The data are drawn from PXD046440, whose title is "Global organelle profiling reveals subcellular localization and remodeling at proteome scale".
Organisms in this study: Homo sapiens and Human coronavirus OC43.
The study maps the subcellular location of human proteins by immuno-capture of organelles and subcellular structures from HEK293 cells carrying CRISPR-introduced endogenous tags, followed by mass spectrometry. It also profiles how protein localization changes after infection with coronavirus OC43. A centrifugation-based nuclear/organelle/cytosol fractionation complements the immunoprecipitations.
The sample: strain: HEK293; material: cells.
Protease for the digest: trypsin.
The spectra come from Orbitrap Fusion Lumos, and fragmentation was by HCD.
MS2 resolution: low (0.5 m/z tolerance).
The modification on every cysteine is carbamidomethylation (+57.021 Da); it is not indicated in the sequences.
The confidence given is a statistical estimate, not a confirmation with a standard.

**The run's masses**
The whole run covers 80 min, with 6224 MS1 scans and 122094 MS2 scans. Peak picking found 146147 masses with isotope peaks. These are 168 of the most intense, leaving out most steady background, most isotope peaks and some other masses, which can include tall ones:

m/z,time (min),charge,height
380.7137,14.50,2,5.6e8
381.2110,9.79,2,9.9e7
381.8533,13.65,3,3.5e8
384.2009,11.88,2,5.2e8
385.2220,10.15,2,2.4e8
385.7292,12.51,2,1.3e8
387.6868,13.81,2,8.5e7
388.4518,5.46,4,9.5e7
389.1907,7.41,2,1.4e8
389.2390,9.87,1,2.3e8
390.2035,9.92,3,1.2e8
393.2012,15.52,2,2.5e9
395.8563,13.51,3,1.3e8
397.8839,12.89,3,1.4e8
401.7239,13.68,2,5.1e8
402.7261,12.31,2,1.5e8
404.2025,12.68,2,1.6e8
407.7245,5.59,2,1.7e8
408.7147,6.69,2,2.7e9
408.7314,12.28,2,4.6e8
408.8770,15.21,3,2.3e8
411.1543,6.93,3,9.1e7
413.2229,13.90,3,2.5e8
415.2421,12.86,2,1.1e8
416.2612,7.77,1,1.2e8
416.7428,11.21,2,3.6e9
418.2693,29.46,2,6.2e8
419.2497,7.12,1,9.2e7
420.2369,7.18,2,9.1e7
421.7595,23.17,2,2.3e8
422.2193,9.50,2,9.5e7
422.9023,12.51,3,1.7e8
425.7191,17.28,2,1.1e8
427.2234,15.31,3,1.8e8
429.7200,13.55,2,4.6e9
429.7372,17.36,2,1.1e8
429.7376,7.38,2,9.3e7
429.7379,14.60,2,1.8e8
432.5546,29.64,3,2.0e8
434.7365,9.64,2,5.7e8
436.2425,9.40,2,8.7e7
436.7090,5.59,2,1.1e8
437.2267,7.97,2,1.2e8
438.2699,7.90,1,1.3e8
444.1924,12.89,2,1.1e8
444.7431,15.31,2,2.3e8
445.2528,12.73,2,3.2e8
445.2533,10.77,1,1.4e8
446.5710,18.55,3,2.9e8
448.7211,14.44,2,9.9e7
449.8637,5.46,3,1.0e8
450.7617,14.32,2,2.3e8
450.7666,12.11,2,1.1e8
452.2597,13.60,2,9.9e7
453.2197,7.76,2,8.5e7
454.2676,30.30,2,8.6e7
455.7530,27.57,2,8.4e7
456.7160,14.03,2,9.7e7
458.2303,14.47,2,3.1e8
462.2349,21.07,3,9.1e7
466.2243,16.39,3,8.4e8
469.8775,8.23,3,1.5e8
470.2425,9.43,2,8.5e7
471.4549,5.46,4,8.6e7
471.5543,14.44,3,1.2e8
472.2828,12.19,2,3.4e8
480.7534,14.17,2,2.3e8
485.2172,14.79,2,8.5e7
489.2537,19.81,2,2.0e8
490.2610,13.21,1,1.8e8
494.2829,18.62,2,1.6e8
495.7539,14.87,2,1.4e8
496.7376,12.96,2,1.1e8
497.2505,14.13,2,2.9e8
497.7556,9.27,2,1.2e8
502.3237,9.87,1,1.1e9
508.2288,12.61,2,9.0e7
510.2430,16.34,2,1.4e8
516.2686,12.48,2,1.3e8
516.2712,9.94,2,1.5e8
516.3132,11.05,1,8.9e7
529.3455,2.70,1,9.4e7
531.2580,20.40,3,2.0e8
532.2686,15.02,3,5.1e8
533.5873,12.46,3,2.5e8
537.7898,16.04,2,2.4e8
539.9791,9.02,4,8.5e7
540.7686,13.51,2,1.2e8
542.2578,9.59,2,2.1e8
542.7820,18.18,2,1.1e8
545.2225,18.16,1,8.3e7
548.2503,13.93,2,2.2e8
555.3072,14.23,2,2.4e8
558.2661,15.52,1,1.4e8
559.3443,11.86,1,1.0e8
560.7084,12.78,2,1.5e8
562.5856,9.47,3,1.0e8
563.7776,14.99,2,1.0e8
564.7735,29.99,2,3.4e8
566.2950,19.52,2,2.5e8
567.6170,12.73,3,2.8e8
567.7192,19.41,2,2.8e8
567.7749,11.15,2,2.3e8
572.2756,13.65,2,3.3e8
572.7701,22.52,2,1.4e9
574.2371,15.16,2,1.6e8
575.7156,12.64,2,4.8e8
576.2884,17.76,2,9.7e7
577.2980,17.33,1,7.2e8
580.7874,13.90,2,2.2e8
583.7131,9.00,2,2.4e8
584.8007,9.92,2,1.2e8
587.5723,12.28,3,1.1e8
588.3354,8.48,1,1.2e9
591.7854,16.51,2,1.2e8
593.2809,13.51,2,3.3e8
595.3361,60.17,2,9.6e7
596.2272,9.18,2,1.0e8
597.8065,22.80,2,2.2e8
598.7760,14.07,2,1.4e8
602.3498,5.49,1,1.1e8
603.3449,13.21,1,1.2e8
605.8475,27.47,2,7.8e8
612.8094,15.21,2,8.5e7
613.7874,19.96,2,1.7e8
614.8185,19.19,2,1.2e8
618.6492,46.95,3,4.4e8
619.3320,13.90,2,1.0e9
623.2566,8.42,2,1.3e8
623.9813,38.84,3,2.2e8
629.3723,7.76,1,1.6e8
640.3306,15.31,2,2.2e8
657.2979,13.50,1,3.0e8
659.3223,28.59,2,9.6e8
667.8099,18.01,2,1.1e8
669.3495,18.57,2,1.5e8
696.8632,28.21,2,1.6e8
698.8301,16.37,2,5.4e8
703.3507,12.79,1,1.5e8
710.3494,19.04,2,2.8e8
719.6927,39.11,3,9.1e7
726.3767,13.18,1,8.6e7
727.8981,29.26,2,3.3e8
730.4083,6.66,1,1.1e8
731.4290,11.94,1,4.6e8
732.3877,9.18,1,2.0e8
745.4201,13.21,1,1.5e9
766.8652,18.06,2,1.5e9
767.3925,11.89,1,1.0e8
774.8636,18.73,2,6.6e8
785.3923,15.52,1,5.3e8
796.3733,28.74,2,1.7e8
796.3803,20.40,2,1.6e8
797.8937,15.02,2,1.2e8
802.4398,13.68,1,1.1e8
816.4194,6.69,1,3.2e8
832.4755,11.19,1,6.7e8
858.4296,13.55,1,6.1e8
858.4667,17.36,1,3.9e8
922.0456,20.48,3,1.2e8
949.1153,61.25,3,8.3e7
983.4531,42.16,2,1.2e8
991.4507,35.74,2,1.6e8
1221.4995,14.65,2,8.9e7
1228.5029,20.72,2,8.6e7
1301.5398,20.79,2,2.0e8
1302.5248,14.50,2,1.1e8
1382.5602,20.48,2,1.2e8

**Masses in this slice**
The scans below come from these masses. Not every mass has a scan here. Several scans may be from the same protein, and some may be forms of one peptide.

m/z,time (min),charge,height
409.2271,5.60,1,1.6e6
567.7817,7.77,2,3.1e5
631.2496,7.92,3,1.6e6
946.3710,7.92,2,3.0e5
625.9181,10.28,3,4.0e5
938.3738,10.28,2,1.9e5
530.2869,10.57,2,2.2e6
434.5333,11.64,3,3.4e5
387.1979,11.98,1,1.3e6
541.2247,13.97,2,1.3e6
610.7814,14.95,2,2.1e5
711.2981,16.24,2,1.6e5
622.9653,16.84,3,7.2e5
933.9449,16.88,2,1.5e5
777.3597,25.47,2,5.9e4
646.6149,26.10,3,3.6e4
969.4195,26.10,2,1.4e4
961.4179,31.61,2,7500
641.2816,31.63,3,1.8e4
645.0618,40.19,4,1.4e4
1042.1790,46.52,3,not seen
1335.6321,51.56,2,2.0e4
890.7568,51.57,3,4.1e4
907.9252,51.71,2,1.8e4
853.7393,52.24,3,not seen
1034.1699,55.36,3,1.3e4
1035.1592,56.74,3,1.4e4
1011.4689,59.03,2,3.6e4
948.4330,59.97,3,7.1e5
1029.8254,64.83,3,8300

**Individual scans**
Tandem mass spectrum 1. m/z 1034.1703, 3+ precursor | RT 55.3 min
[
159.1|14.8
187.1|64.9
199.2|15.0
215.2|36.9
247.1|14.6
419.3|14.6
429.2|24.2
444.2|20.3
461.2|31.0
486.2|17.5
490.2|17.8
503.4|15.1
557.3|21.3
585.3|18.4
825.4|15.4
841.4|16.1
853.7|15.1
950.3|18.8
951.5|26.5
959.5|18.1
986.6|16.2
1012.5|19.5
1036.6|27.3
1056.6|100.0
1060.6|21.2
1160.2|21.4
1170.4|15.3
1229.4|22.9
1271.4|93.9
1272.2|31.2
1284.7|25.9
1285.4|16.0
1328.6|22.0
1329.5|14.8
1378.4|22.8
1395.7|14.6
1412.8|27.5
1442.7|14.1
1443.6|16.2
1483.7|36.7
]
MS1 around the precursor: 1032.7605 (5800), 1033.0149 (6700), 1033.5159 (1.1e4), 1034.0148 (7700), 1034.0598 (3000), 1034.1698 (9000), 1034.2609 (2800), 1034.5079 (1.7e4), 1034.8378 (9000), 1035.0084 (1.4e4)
Fragment ions:
mz,ion
503.4,y4
1036.6,y17++
1271.4,y22++
1378.4,y24++ +DV
1443.6,y25++ +M
215.2,b2 +TL
461.2,b4 +MD
1284.7,b12
1412.8,b13 +Q
1056.6,b19++
486.2,y4-NH3
1328.6,y11-H2O
1442.7,y12-NH3
187.1,a2
1329.5,y11-H2O M+1
Proposed sequence: TLMDVPTVGDVRQDNLEIDEIEDENIK
Match confidence: 90%
Could also be: none close
Protein: Serine/threonine-protein kinase Nek1 (NEK1, Q96PY6)

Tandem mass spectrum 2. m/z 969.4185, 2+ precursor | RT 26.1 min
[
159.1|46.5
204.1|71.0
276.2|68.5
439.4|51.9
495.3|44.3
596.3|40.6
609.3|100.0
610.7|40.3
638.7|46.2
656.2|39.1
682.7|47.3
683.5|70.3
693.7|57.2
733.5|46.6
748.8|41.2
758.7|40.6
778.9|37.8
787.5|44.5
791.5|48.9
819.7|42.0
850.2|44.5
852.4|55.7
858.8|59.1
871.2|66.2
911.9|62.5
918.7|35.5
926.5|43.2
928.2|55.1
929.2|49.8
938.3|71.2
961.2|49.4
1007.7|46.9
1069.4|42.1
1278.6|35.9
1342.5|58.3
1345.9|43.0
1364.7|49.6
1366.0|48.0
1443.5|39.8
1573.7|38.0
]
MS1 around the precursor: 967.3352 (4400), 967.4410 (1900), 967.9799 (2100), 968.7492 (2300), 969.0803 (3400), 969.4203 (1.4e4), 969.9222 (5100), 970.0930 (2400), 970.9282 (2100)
Fragment ions:
mz,ion
276.2,y2 +EK
439.4,y3 +Y
609.3,y5 +GL
852.4,y7 +QD
1342.5,y11
1443.5,y12 +T
819.7,y14++ +GH
495.3,b4
596.3,b5 +T
Proposed sequence: WNGHTDM[Oxidation]IDQDGLYEK
Match confidence: 99%
Could also be: none close
Protein: Prenylcysteine oxidase 1 (PCYOX1, Q9UHG3)

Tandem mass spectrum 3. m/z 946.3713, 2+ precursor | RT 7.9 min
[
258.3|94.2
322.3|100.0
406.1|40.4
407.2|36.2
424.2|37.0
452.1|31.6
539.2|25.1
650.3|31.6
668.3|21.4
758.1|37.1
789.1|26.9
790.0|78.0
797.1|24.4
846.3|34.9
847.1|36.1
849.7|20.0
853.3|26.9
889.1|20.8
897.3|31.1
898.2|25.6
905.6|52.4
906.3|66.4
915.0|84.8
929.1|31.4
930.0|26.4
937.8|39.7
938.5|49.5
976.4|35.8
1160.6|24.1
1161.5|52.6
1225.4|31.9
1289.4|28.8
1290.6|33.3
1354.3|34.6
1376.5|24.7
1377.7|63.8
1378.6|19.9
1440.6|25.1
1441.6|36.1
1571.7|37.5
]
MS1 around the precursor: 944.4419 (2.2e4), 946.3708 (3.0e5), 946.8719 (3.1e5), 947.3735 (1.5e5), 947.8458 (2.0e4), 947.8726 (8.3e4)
Fragment ions:
mz,ion
322.3,y2 +M[Oxidation]R
1440.6,y13
846.3,y15++ +NH
452.1,b4
539.2,b5 +S
668.3,b6 +E
650.3,b6-H2O
424.2,a4
853.3,y7 or b8
Proposed sequence: EANHSEGQEGSEEADM[Oxidation]R
Match confidence: 90%
Could also be: none close
Protein: Serine/threonine-protein kinase Nek1 (NEK1, Q96PY6)

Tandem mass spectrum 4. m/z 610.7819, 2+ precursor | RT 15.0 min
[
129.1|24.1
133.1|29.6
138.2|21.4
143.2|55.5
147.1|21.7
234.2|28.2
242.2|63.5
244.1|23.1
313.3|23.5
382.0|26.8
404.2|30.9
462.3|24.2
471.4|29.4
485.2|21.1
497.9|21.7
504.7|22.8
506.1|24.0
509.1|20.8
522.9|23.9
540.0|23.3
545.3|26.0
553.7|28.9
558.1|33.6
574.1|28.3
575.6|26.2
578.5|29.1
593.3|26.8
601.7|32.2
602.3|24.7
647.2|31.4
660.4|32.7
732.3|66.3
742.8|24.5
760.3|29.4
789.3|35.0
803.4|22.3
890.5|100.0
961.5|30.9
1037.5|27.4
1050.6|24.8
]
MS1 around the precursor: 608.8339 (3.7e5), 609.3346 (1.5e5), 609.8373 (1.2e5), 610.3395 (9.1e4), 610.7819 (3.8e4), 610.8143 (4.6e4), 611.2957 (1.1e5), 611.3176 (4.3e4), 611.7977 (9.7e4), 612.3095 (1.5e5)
Fragment ions:
mz,ion
147.1,y1 +K
545.3,y6
660.4,y7 +D
789.3,y8 +E
890.5,y9 +T
1050.6,y10 +C
961.5,b10
129.1,y1-H2O
242.2,y2-H2O
471.4,y5-NH3
313.3,b3-H2O
143.2,a2
404.2,a4
601.7,parent-H2O++
Proposed sequence: GICTEDGGNGIK
Match confidence: 99%
Could also be: none close
Protein: Tyrosine-protein kinase JAK1 (JAK1, P23458)

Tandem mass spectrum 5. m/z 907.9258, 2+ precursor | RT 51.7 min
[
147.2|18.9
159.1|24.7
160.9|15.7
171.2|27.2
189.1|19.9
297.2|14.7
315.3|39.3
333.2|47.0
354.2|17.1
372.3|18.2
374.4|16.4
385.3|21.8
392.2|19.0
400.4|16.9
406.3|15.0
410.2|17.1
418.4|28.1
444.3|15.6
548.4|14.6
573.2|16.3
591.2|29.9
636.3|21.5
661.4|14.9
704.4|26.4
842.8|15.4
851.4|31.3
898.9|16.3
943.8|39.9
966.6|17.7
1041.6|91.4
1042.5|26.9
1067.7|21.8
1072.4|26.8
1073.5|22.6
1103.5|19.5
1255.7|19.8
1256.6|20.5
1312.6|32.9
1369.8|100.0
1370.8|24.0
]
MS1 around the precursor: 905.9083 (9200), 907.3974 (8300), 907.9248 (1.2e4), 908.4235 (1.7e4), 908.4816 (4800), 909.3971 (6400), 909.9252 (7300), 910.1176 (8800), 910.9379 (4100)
Fragment ions:
mz,ion
147.2,y1 +K
591.2,y4 +EEW
704.4,y5 +L
851.4,y6 +F
966.6,y7 +D
1067.7,y8 +T
1255.7,y10 +ST
1312.6,y11 +G
1369.8,y12 +G
189.1,b2 +TS
444.3,y3-H2O
573.2,y4-H2O
171.2,b2-H2O
160.9,a2
418.4,a5
315.3,y2-H2O or b4-H2O
333.2,y2 or b4
898.9,parent-H2O++
159.1,immonium W
1370.8,y12 M+1
Proposed sequence: TSSGLGGSTTDFLEEWK
Match confidence: 99%
Could also be: none close
Protein: PRKC apoptosis WT1 regulator protein (PAWR, Q96IZ0)

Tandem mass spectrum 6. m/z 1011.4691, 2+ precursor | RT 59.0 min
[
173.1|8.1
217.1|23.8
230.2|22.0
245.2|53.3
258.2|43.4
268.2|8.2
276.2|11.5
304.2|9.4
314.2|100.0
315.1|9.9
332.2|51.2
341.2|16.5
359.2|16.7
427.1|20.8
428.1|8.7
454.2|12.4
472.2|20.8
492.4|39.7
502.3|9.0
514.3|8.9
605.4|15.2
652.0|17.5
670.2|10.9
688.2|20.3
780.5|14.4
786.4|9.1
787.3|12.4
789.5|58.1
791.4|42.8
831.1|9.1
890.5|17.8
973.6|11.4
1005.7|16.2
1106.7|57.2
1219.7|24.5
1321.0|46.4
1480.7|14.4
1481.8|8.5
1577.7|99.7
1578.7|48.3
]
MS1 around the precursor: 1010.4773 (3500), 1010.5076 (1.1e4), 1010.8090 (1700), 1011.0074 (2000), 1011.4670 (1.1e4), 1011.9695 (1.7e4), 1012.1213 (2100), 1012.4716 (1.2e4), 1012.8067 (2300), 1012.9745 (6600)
Fragment ions:
mz,ion
276.2,y2 +EK
492.4,y4 +SE
605.4,y5 +I
791.4,y6 +W
890.5,y7 +V
1005.7,y8 +D
1106.7,y9 +T
1219.7,y10 +I
1321.0,y11 +T
1480.7,y12 +C
1577.7,y13 +P
789.5,y13++
245.2,b2 +DE
332.2,b3 +S
258.2,y2-H2O
652.0,y11-H2O++
780.5,y13-H2O++
314.2,b3-H2O
427.1,b4-H2O
786.4,b7-NH3
217.1,a2
304.2,a3
514.3,a5
1481.8,y12 M+1
1578.7,y13 M+1
Proposed sequence: DESLPCTITDVWISEEK
Match confidence: 99%
Could also be: none close
Protein: Serine/threonine-protein kinase Nek1 (NEK1, Q96PY6)

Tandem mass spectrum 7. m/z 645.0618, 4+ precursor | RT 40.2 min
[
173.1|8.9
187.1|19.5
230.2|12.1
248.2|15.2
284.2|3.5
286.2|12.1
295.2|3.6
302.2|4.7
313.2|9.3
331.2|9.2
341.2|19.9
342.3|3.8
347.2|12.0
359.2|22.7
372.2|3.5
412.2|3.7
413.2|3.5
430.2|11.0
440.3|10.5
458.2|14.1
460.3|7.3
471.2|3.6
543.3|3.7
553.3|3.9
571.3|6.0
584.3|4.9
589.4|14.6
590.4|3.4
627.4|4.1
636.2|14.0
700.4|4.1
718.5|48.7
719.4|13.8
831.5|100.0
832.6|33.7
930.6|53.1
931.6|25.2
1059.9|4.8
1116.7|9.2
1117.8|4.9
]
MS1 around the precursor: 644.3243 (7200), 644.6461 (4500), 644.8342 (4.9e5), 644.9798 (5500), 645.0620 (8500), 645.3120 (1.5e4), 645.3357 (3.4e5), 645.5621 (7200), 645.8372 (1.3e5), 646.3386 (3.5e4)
Fragment ions:
mz,ion
636.2,y11++
458.2,b4
571.3,b5 +I
286.2,b5++
930.6,b8 +MVE
295.2,y2-NH3
627.4,y11-H2O++
440.3,b4-H2O
553.3,b5-H2O
187.1,a2
430.2,a4
Proposed sequence: DVENIMVEEFVEGGPLDLFMHR via the M+1 peak
Match confidence: 90%
Could also be: none close
Protein: Tyrosine-protein kinase JAK1 (JAK1, P23458)

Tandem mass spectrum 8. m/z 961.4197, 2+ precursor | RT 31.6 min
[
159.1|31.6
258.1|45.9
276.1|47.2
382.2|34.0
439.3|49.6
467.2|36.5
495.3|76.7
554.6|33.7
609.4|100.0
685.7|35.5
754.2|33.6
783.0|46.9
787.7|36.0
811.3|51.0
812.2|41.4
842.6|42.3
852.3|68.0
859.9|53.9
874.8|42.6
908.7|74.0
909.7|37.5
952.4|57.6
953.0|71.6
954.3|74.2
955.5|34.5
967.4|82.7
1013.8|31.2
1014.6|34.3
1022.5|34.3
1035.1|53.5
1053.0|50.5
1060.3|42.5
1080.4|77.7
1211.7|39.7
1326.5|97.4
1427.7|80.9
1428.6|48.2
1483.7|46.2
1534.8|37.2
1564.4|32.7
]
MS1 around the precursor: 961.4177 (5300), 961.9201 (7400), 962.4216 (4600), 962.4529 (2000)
Against scan 2, the neutral mass is about 16.00 Da lighter. Recurring here: that scan's b4, y2, y3, y5 and y7. Shifted by that mass: that scan's y11 to 1326.5, y12 to 1427.7.
Fragment ions:
mz,ion
276.1,y2 +EK
439.3,y3 +Y
609.4,y5 +GL
852.3,y7 +QD
967.4,y8 +D
1080.4,y9 +I
1211.7,y10 +M
1326.5,y11 +D
1427.7,y12 +T
783.0,y13++ +H
495.3,b4
842.6,b7 +TDM
1483.7,b13
952.4,parent-H2O++
1428.6,y12 M+1
Proposed sequence: WNGHTDMIDQDGLYEK
Match confidence: 99%
Could also be: none close
Protein: Prenylcysteine oxidase 1 (PCYOX1, Q9UHG3)

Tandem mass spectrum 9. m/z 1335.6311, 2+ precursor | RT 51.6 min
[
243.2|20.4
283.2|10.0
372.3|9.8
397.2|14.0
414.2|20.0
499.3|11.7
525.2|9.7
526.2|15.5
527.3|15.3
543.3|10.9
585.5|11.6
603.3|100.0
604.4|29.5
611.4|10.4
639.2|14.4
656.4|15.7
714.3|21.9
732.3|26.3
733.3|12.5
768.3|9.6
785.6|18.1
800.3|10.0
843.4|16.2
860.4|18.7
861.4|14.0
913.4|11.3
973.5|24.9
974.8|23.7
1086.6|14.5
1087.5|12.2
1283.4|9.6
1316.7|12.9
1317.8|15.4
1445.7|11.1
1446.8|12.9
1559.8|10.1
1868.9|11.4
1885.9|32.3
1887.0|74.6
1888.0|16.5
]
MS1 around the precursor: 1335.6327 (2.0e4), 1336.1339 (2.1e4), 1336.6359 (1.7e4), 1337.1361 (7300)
Fragment ions:
mz,ion
603.3,y6
732.3,y7 +E
860.4,y8 +Q
973.5,y9 +L
1086.6,y10 +I
1316.7,y12 +TE
1445.7,y13 +E
1885.9,y17
414.2,b4
527.3,b5 +L
656.4,b6 +E
785.6,b7 +E
843.4,y8-NH3
1868.9,y17-NH3
397.2,b4-NH3
639.2,b6-NH3
768.3,b7-NH3
499.3,a5
243.2,b2 or y2-H2O
714.3,y7-H2O or y13-H2O++
604.4,y6 M+1
733.3,y7 M+1
1087.5,y10 M+1
Proposed sequence: LEGNLEEPDDLETEILQEPSGTNK
Match confidence: 99%
Could also be: none close
Protein: Serine/threonine-protein kinase Nek1 (NEK1, Q96PY6)

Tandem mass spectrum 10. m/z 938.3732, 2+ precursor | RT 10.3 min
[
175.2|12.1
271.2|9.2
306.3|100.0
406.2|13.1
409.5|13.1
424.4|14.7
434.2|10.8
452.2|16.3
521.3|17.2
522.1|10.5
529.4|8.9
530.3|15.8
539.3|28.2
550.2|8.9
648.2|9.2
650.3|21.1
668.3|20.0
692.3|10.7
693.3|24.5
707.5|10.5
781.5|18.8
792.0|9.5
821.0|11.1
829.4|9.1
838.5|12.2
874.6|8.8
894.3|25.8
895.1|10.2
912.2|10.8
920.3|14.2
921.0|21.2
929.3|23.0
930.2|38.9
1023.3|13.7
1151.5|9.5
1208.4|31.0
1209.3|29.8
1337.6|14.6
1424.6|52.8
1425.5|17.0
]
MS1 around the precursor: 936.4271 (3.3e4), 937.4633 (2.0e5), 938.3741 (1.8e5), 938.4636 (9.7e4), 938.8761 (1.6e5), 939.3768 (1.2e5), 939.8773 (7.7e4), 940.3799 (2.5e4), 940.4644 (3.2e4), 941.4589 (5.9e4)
Relative to scan 3, the neutral mass is about 16.00 Da lighter. The peaks in common include scan 3's b4, b5 and b6. Shifted by that mass, divided by the ion's charge: that scan's y2 to 306.3, y13 to 1424.6, y15++ to 838.5.
Fragment ions:
mz,ion
175.2,y1 +R
306.3,y2 +M
894.3,y8
1023.3,y9 +E
1151.5,y10 +Q
1208.4,y11 +G
1337.6,y12 +E
1424.6,y13 +S
781.5,y14++ +H
838.5,y15++ +N
452.2,b4
539.3,b5 +S
668.3,b6 +E
829.4,y15-H2O++
434.2,b4-H2O
521.3,b5-H2O
522.1,b5-NH3
650.3,b6-H2O
424.4,a4
929.3,parent-H2O++
895.1,y8 M+1
1209.3,y11 M+1
1425.5,y13 M+1
Proposed sequence: EANHSEGQEGSEEADMR
Match confidence: 99%
Could also be: none close
Protein: Serine/threonine-protein kinase Nek1 (NEK1, Q96PY6)

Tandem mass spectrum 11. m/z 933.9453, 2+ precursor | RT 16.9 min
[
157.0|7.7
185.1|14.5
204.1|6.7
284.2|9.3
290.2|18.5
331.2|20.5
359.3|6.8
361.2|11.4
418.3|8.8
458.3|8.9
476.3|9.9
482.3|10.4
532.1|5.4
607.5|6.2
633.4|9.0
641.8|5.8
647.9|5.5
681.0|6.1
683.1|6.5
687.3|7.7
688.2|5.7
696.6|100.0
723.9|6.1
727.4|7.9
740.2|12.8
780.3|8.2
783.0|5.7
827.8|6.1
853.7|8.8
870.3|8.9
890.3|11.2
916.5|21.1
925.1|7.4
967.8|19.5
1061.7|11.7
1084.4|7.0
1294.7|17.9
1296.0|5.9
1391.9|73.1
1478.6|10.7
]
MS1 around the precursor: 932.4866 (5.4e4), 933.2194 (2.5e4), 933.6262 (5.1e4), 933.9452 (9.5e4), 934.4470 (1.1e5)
Fragment ions:
mz,ion
331.2,y3 +PSK
418.3,y4 +S
633.4,y7 +TGG
1294.7,y13
647.9,y13++
1391.9,y14 +P
696.6,y14++
1478.6,y15 +S
740.2,y15++
890.3,y18++ +SDV
290.2,b3 +SSD
476.3,b5 +VS
687.3,y14-H2O++
157.0,b2-H2O
361.2,a4
458.3,b5-H2O or y5-NH3
925.1,parent-H2O++
Proposed sequence: SSDVSPPLGQHETGGSPSK
Match confidence: 99%
Could also be: none close
Protein: Serine/threonine-protein kinase Nek1 (NEK1, Q96PY6)

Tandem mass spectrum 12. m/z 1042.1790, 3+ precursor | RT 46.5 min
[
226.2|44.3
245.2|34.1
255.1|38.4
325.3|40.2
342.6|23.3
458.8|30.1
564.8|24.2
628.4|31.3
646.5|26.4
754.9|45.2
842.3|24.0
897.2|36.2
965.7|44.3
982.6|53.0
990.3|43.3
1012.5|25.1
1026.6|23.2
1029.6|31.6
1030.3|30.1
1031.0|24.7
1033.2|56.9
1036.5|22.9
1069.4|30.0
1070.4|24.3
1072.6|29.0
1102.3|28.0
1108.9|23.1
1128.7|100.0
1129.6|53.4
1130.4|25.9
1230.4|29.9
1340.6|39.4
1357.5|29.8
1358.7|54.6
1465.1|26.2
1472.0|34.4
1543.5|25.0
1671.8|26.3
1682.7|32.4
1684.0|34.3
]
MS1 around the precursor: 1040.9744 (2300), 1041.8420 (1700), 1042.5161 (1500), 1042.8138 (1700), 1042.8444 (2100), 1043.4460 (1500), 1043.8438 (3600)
Fragment ions:
mz,ion
982.6,y8
1069.4,y9 +S
1357.5,y11 +QC
1543.5,y13 +SV
1671.8,y14 +Q
458.8,b8++
1029.6,b9 +L
1128.7,b10 +V
564.8,b10++
1012.5,b9-NH3
1070.4,y9 M+1
1129.6,b10 M+1
Proposed sequence: VVHSEHLNLVPQVQSVQCSPEESFAFR via the M+1 peak
Match confidence: 15%
Could also be: VVHSEHLNLVPQ[Deamidated]VQSVQCSPEESFAFR (prob. 10%); VVHSEHLNLVPQVQ[Deamidated]SVQCSPEESFAFR (prob. 5%)
Protein: Serine/threonine-protein kinase Nek1 (NEK1, Q96PY6), if the peptide is right

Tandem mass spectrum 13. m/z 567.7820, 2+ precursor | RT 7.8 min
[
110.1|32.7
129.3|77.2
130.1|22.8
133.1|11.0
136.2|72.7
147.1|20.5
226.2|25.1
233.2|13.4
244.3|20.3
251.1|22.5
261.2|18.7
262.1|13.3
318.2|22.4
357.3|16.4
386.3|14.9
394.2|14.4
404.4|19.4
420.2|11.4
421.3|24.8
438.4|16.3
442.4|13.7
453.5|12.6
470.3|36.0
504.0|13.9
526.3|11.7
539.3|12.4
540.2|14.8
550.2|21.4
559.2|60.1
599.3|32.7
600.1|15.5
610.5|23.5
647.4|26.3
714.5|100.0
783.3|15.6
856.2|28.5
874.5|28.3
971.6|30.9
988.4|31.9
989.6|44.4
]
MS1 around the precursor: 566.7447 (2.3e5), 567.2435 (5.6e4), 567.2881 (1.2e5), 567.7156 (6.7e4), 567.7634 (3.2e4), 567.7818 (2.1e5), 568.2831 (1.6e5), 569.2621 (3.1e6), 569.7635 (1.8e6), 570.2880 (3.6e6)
Fragment ions:
mz,ion
147.1,y1 +K
261.2,y2 +N
421.3,y3 +C
357.3,b3 +RTV
470.3,b4 +I
599.3,b5 +E
714.5,b6 +D
874.5,b7 +C
988.4,b8 +N
244.3,y2-NH3
647.4,y5-H2O
453.5,b4-NH3
971.6,b8-NH3
129.3,a1
442.4,a4
559.2,parent-H2O++
600.1,b5 M+1
Proposed sequence: RTVIEDCNK
Match confidence: 99%
Could also be: none close
Protein: Kinetochore protein Nuf2 (NUF2, Q9BZD4)

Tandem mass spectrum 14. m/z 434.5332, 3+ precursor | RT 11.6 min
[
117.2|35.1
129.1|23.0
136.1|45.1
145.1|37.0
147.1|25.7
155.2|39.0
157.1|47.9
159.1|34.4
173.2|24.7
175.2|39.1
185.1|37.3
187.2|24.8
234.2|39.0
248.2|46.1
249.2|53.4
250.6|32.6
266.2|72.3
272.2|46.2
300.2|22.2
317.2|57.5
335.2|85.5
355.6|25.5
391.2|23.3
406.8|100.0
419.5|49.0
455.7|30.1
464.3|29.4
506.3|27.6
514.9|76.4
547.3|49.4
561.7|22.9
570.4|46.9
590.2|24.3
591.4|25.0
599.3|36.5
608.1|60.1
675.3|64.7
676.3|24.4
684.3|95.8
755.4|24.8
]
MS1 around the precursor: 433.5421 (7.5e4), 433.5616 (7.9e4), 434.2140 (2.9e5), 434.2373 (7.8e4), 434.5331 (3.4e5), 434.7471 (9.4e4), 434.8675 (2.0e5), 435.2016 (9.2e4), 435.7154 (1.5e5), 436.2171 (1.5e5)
Fragment ions:
mz,ion
175.2,y1 +R
272.2,y2 +P
547.3,y4 +QF
675.3,y5 +Q
406.8,y6++ +H
464.3,y7++ +D
514.9,y8++ +T
608.1,y10++ +GE
145.1,b2 +SG
755.4,b7
157.1,y1-H2O
676.3,y5 M+1
Proposed sequence: SGETDHQQFPR
Match confidence: 99%
Could also be: none close
Protein: Ankyrin repeat domain-containing protein 26 (ANKRD26, Q9UPS8)

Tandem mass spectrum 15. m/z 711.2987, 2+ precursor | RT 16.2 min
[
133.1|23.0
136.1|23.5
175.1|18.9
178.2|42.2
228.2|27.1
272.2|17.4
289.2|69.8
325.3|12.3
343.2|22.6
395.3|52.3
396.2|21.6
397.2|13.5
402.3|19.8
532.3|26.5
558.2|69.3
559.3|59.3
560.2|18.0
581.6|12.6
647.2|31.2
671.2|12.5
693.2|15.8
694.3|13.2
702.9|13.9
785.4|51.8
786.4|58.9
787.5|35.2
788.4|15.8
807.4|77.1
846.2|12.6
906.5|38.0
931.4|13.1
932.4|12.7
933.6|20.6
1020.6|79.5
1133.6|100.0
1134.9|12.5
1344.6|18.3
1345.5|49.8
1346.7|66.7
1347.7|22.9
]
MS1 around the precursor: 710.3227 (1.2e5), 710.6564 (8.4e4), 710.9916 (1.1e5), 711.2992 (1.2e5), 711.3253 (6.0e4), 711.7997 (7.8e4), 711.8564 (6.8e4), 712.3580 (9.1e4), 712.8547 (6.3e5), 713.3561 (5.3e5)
Fragment ions:
mz,ion
175.1,y1 +R
532.3,y4 +NEN
647.2,y5 +D
807.4,y6 +C
906.5,y7 +V
1020.6,y8 +N
1133.6,y9 +L
402.3,b3 +CQL
133.1,a1
272.2,b2-NH3 or y2-NH3
289.2,y2 or b2
Proposed sequence: CQLNVCDNENR
Match confidence: 99%
Could also be: none close
Protein: Ankyrin repeat domain-containing protein 26 (ANKRD26, Q9UPS8)

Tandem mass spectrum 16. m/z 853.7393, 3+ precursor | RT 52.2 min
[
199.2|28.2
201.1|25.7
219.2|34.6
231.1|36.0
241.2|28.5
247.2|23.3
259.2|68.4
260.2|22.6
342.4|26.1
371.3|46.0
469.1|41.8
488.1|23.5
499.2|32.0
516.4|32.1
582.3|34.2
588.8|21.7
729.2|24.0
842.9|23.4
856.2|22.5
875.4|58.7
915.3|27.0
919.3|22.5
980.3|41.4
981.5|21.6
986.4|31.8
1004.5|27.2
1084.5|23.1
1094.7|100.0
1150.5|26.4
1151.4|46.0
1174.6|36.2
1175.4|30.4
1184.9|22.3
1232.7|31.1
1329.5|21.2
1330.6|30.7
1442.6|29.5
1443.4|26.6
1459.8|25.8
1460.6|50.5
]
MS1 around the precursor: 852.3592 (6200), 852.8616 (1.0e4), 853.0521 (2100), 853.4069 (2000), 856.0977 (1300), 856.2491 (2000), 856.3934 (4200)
Fragment ions:
mz,ion
875.4,y7
1004.5,y8 +E
1232.7,y10 +DI
1460.6,y12 +LD
980.3,y16++
1094.7,y18++ +DL
1151.4,y19++ +I
1442.6,b12
842.9,b14++ +IE
1150.5,b19++
241.2,b2-H2O
469.1,b4-H2O
582.3,b5-H2O
231.1,a2
259.2,b2 or y4++
915.3,y15-H2O++ or y15-NH3++
Proposed sequence: EEIDLLN[Deamidated]RDLDDIEDENEQLK
Match confidence: 75%
Could also be: EEIDLLNRDLDDIEDENEQLK via the M+1 peak (prob. 5%)
Protein: PRKC apoptosis WT1 regulator protein (PAWR, Q96IZ0), if the peptide is right

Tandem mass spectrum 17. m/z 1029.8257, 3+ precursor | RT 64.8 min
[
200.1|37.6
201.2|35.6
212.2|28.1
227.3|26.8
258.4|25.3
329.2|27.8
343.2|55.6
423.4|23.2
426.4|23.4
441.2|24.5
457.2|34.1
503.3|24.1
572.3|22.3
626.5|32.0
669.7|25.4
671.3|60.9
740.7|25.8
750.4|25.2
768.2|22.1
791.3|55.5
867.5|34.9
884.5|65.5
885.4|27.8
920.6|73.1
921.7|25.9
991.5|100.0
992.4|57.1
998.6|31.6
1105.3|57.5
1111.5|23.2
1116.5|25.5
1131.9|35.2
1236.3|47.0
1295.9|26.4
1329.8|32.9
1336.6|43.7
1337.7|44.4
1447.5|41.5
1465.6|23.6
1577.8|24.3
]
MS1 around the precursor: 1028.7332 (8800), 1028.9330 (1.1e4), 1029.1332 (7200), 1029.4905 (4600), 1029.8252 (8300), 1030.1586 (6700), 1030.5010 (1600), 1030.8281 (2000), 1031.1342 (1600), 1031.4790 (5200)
Fragment ions:
mz,ion
503.3,y4
791.3,y6 +CQ
920.6,y7 +E
991.5,y8 +A
1336.6,y11 +TML
1577.8,y13 +LQ
329.2,b3 +AEQ
457.2,b4 +Q
572.3,b5 +D
671.3,b6 +V
884.5,b8 +NV
998.6,b9 +N
1337.7,b12 +PEI
885.4,b8 M+1
921.7,y7 M+1
992.4,y8 M+1
Proposed sequence: AEQQDVNVNPEITALQTMLAECQENLK via the M+1 peak
Match confidence: 60%
Could also be: AEQQDVNVNPEITALQ[Deamidated]TMLAECQENLK (prob. 15%)
Deamidation and a 13C precursor both add about 1 Da.
Protein: Centrosomal protein of 44 kDa (CEP44, Q9C0F1), if the peptide is right

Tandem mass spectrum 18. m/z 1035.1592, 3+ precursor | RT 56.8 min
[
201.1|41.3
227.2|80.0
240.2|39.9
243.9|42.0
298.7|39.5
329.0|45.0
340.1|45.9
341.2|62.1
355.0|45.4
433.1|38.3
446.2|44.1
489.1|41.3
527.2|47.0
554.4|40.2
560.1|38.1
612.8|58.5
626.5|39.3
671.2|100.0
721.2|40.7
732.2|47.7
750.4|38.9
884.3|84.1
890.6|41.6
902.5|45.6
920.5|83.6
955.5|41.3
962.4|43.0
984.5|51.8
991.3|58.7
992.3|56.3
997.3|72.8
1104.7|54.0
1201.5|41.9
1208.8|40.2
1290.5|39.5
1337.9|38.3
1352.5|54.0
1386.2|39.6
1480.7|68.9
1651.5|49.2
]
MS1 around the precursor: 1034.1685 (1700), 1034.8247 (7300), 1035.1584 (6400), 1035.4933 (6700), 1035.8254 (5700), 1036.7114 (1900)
Fragment ions:
mz,ion
920.5,y7
991.3,y8 +A
1104.7,y9 +L
1352.5,y11 +TM[Oxidation]
1480.7,y12 +Q
201.1,b2 +AE
329.0,b3 +Q
671.2,b6 +QDV
884.3,b8 +NV
Proposed sequence: AEQQDVNVNPEITALQTM[Oxidation]LAECQENLK via the M+1 peak
Match confidence: 80%
Could also be: AEQQDVNVN[Deamidated]PEITALQTM[Oxidation]LAECQENLK (prob. 5%)
Deamidation and a 13C precursor both add about 1 Da.
Protein: Centrosomal protein of 44 kDa (CEP44, Q9C0F1)

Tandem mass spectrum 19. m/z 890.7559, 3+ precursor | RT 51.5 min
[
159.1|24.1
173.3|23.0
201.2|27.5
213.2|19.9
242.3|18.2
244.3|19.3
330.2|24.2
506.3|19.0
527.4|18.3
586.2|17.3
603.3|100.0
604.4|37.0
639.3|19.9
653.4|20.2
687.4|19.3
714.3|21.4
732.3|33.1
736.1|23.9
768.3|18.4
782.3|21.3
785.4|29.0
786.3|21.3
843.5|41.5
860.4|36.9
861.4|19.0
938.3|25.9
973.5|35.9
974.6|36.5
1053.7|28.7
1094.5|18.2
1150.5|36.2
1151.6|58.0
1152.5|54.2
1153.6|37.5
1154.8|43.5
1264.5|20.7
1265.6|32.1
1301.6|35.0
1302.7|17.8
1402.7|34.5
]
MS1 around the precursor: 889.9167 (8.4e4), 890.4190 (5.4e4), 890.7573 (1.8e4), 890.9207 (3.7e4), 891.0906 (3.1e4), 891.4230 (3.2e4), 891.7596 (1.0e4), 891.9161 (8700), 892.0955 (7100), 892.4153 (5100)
The same neutral mass as scan 9, at another charge and at about the same time. Recurring here: scan 9's b5, b7, y6, y7, y8 and y9.
Fragment ions:
mz,ion
506.3,y5
603.3,y6 +P
732.3,y7 +E
860.4,y8 +Q
973.5,y9 +L
527.4,b5
785.4,b7 +EE
1154.8,b21++
639.3,b6-NH3
768.3,b7-NH3
1094.5,b10-H2O
714.3,y7-H2O or y13-H2O++
604.4,y6 M+1
861.4,y8 M+1
Proposed sequence: LEGNLEEPDDLETEILQEPSGTNK
Match confidence: 90%
Could also be: none close
Protein: Serine/threonine-protein kinase Nek1 (NEK1, Q96PY6)

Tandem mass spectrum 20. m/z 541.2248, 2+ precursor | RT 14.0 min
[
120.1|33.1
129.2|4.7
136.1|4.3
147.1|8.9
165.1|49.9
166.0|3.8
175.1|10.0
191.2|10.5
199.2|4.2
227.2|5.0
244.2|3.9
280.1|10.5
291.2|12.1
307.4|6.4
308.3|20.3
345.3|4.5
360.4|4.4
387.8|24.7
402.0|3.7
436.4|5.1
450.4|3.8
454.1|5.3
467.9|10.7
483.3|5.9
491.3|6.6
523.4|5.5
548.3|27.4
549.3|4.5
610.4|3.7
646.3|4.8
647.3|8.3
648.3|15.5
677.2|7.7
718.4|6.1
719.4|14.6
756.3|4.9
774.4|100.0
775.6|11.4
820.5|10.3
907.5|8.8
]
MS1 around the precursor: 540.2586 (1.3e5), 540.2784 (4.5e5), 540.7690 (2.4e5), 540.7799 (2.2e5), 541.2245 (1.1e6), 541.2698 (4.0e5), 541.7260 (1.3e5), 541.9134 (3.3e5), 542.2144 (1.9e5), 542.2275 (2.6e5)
Fragment ions:
mz,ion
147.1,y1 +K
307.4,y2 +C
491.3,y4 +PS
548.3,y5 +G
677.2,y6 +E
774.4,y7 +P
387.8,y7++
467.9,y8++ +C
308.3,b2 +FC
129.2,y1-H2O
756.3,y7-H2O
291.2,b2-NH3
280.1,a2
907.5,a8
549.3,y5 M+1
Proposed sequence: FCPEGPSCK
Match confidence: 99%
Could also be: none close
Protein: Cleavage and polyadenylation specificity factor subunit 4 (CPSF4, O95639)

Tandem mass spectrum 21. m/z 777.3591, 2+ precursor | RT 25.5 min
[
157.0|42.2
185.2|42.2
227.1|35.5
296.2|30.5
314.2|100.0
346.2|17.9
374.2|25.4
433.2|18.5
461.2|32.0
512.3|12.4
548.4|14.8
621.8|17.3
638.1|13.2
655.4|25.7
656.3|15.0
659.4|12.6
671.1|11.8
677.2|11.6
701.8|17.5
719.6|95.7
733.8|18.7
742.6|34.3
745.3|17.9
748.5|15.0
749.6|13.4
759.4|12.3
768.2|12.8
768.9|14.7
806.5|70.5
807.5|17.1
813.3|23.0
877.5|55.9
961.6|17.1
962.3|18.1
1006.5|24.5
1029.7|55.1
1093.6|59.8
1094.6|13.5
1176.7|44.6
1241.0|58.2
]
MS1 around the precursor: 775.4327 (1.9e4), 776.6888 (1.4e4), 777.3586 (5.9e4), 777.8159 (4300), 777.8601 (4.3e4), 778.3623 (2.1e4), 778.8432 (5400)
Fragment ions:
mz,ion
719.6,y6
806.5,y7 +S
877.5,y8 +A
1006.5,y9 +E
1093.6,y10 +S
733.8,y13++ +PEF
185.2,b2 +SP
314.2,b3 +E
461.2,b4 +F
548.4,b5 +S
748.5,b7 +EA
296.2,b3-H2O
659.4,b6-H2O
807.5,y7 M+1
1094.6,y10 M+1
Proposed sequence: SPEFSEASPQM[Oxidation]SLK
Match confidence: 99%
Could also be: none close
Protein: Serine/threonine-protein kinase Nek1 (NEK1, Q96PY6)

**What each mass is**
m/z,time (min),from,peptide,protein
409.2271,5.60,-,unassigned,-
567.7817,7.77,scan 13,RTVIEDCNK,NUF2
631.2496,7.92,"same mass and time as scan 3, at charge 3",EANHSEGQEGSEEADM[Oxidation]R,NEK1
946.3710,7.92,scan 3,EANHSEGQEGSEEADM[Oxidation]R,NEK1
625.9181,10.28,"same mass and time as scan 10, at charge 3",EANHSEGQEGSEEADMR,NEK1
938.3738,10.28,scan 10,EANHSEGQEGSEEADMR,NEK1
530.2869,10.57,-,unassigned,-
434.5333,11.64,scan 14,SGETDHQQFPR,ANKRD26
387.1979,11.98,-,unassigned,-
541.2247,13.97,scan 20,FCPEGPSCK,CPSF4
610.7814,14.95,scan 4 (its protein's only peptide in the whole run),GICTEDGGNGIK,JAK1 (rests on one peptide)
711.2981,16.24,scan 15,CQLNVCDNENR,ANKRD26
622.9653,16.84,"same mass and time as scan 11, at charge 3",SSDVSPPLGQHETGGSPSK,NEK1
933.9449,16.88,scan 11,SSDVSPPLGQHETGGSPSK,NEK1
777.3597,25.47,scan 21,SPEFSEASPQM[Oxidation]SLK,NEK1
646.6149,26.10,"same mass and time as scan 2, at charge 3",WNGHTDM[Oxidation]IDQDGLYEK,PCYOX1
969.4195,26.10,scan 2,WNGHTDM[Oxidation]IDQDGLYEK,PCYOX1
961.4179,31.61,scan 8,WNGHTDMIDQDGLYEK,PCYOX1
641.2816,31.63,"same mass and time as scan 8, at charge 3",WNGHTDMIDQDGLYEK,PCYOX1
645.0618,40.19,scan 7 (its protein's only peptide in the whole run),DVENIMVEEFVEGGPLDLFMHR via the M+1 peak,JAK1 (rests on one peptide)
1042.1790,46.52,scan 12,VVHSEHLNLVPQVQSVQCSPEESFAFR via the M+1 peak (only a guess),"NEK1, if the peptide is right"
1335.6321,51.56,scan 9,LEGNLEEPDDLETEILQEPSGTNK,NEK1
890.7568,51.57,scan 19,LEGNLEEPDDLETEILQEPSGTNK,NEK1
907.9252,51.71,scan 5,TSSGLGGSTTDFLEEWK,PAWR
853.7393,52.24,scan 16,EEIDLLN[Deamidated]RDLDDIEDENEQLK (uncertain),"PAWR, if the peptide is right"
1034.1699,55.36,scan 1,TLMDVPTVGDVRQDNLEIDEIEDENIK,NEK1
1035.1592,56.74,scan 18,AEQQDVNVNPEITALQTM[Oxidation]LAECQENLK via the M+1 peak (uncertain),CEP44
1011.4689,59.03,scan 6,DESLPCTITDVWISEEK,NEK1
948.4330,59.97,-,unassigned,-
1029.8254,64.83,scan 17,AEQQDVNVNPEITALQTMLAECQENLK via the M+1 peak (uncertain),"CEP44, if the peptide is right"

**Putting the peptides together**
- Scans 1, 3, 6, 9, 10, 11, 19 and 21: 6 peptides of Serine/threonine-protein kinase Nek1 (NEK1, Q96PY6). These scans cover residues 585-601, 649-667, 874-928 and 1062-1088 of its 1258 residues. Scan 12 may belong here too.
- Scans 4 and 7: 2 peptides of Tyrosine-protein kinase JAK1 (JAK1, P23458). These scans cover residues 660-681 and 942-953 of its 1154 residues.
- Scans 14 and 15: 2 peptides of Ankyrin repeat domain-containing protein 26 (ANKRD26, Q9UPS8). These scans cover residues 104-114 and 587-597 of its 1710 residues.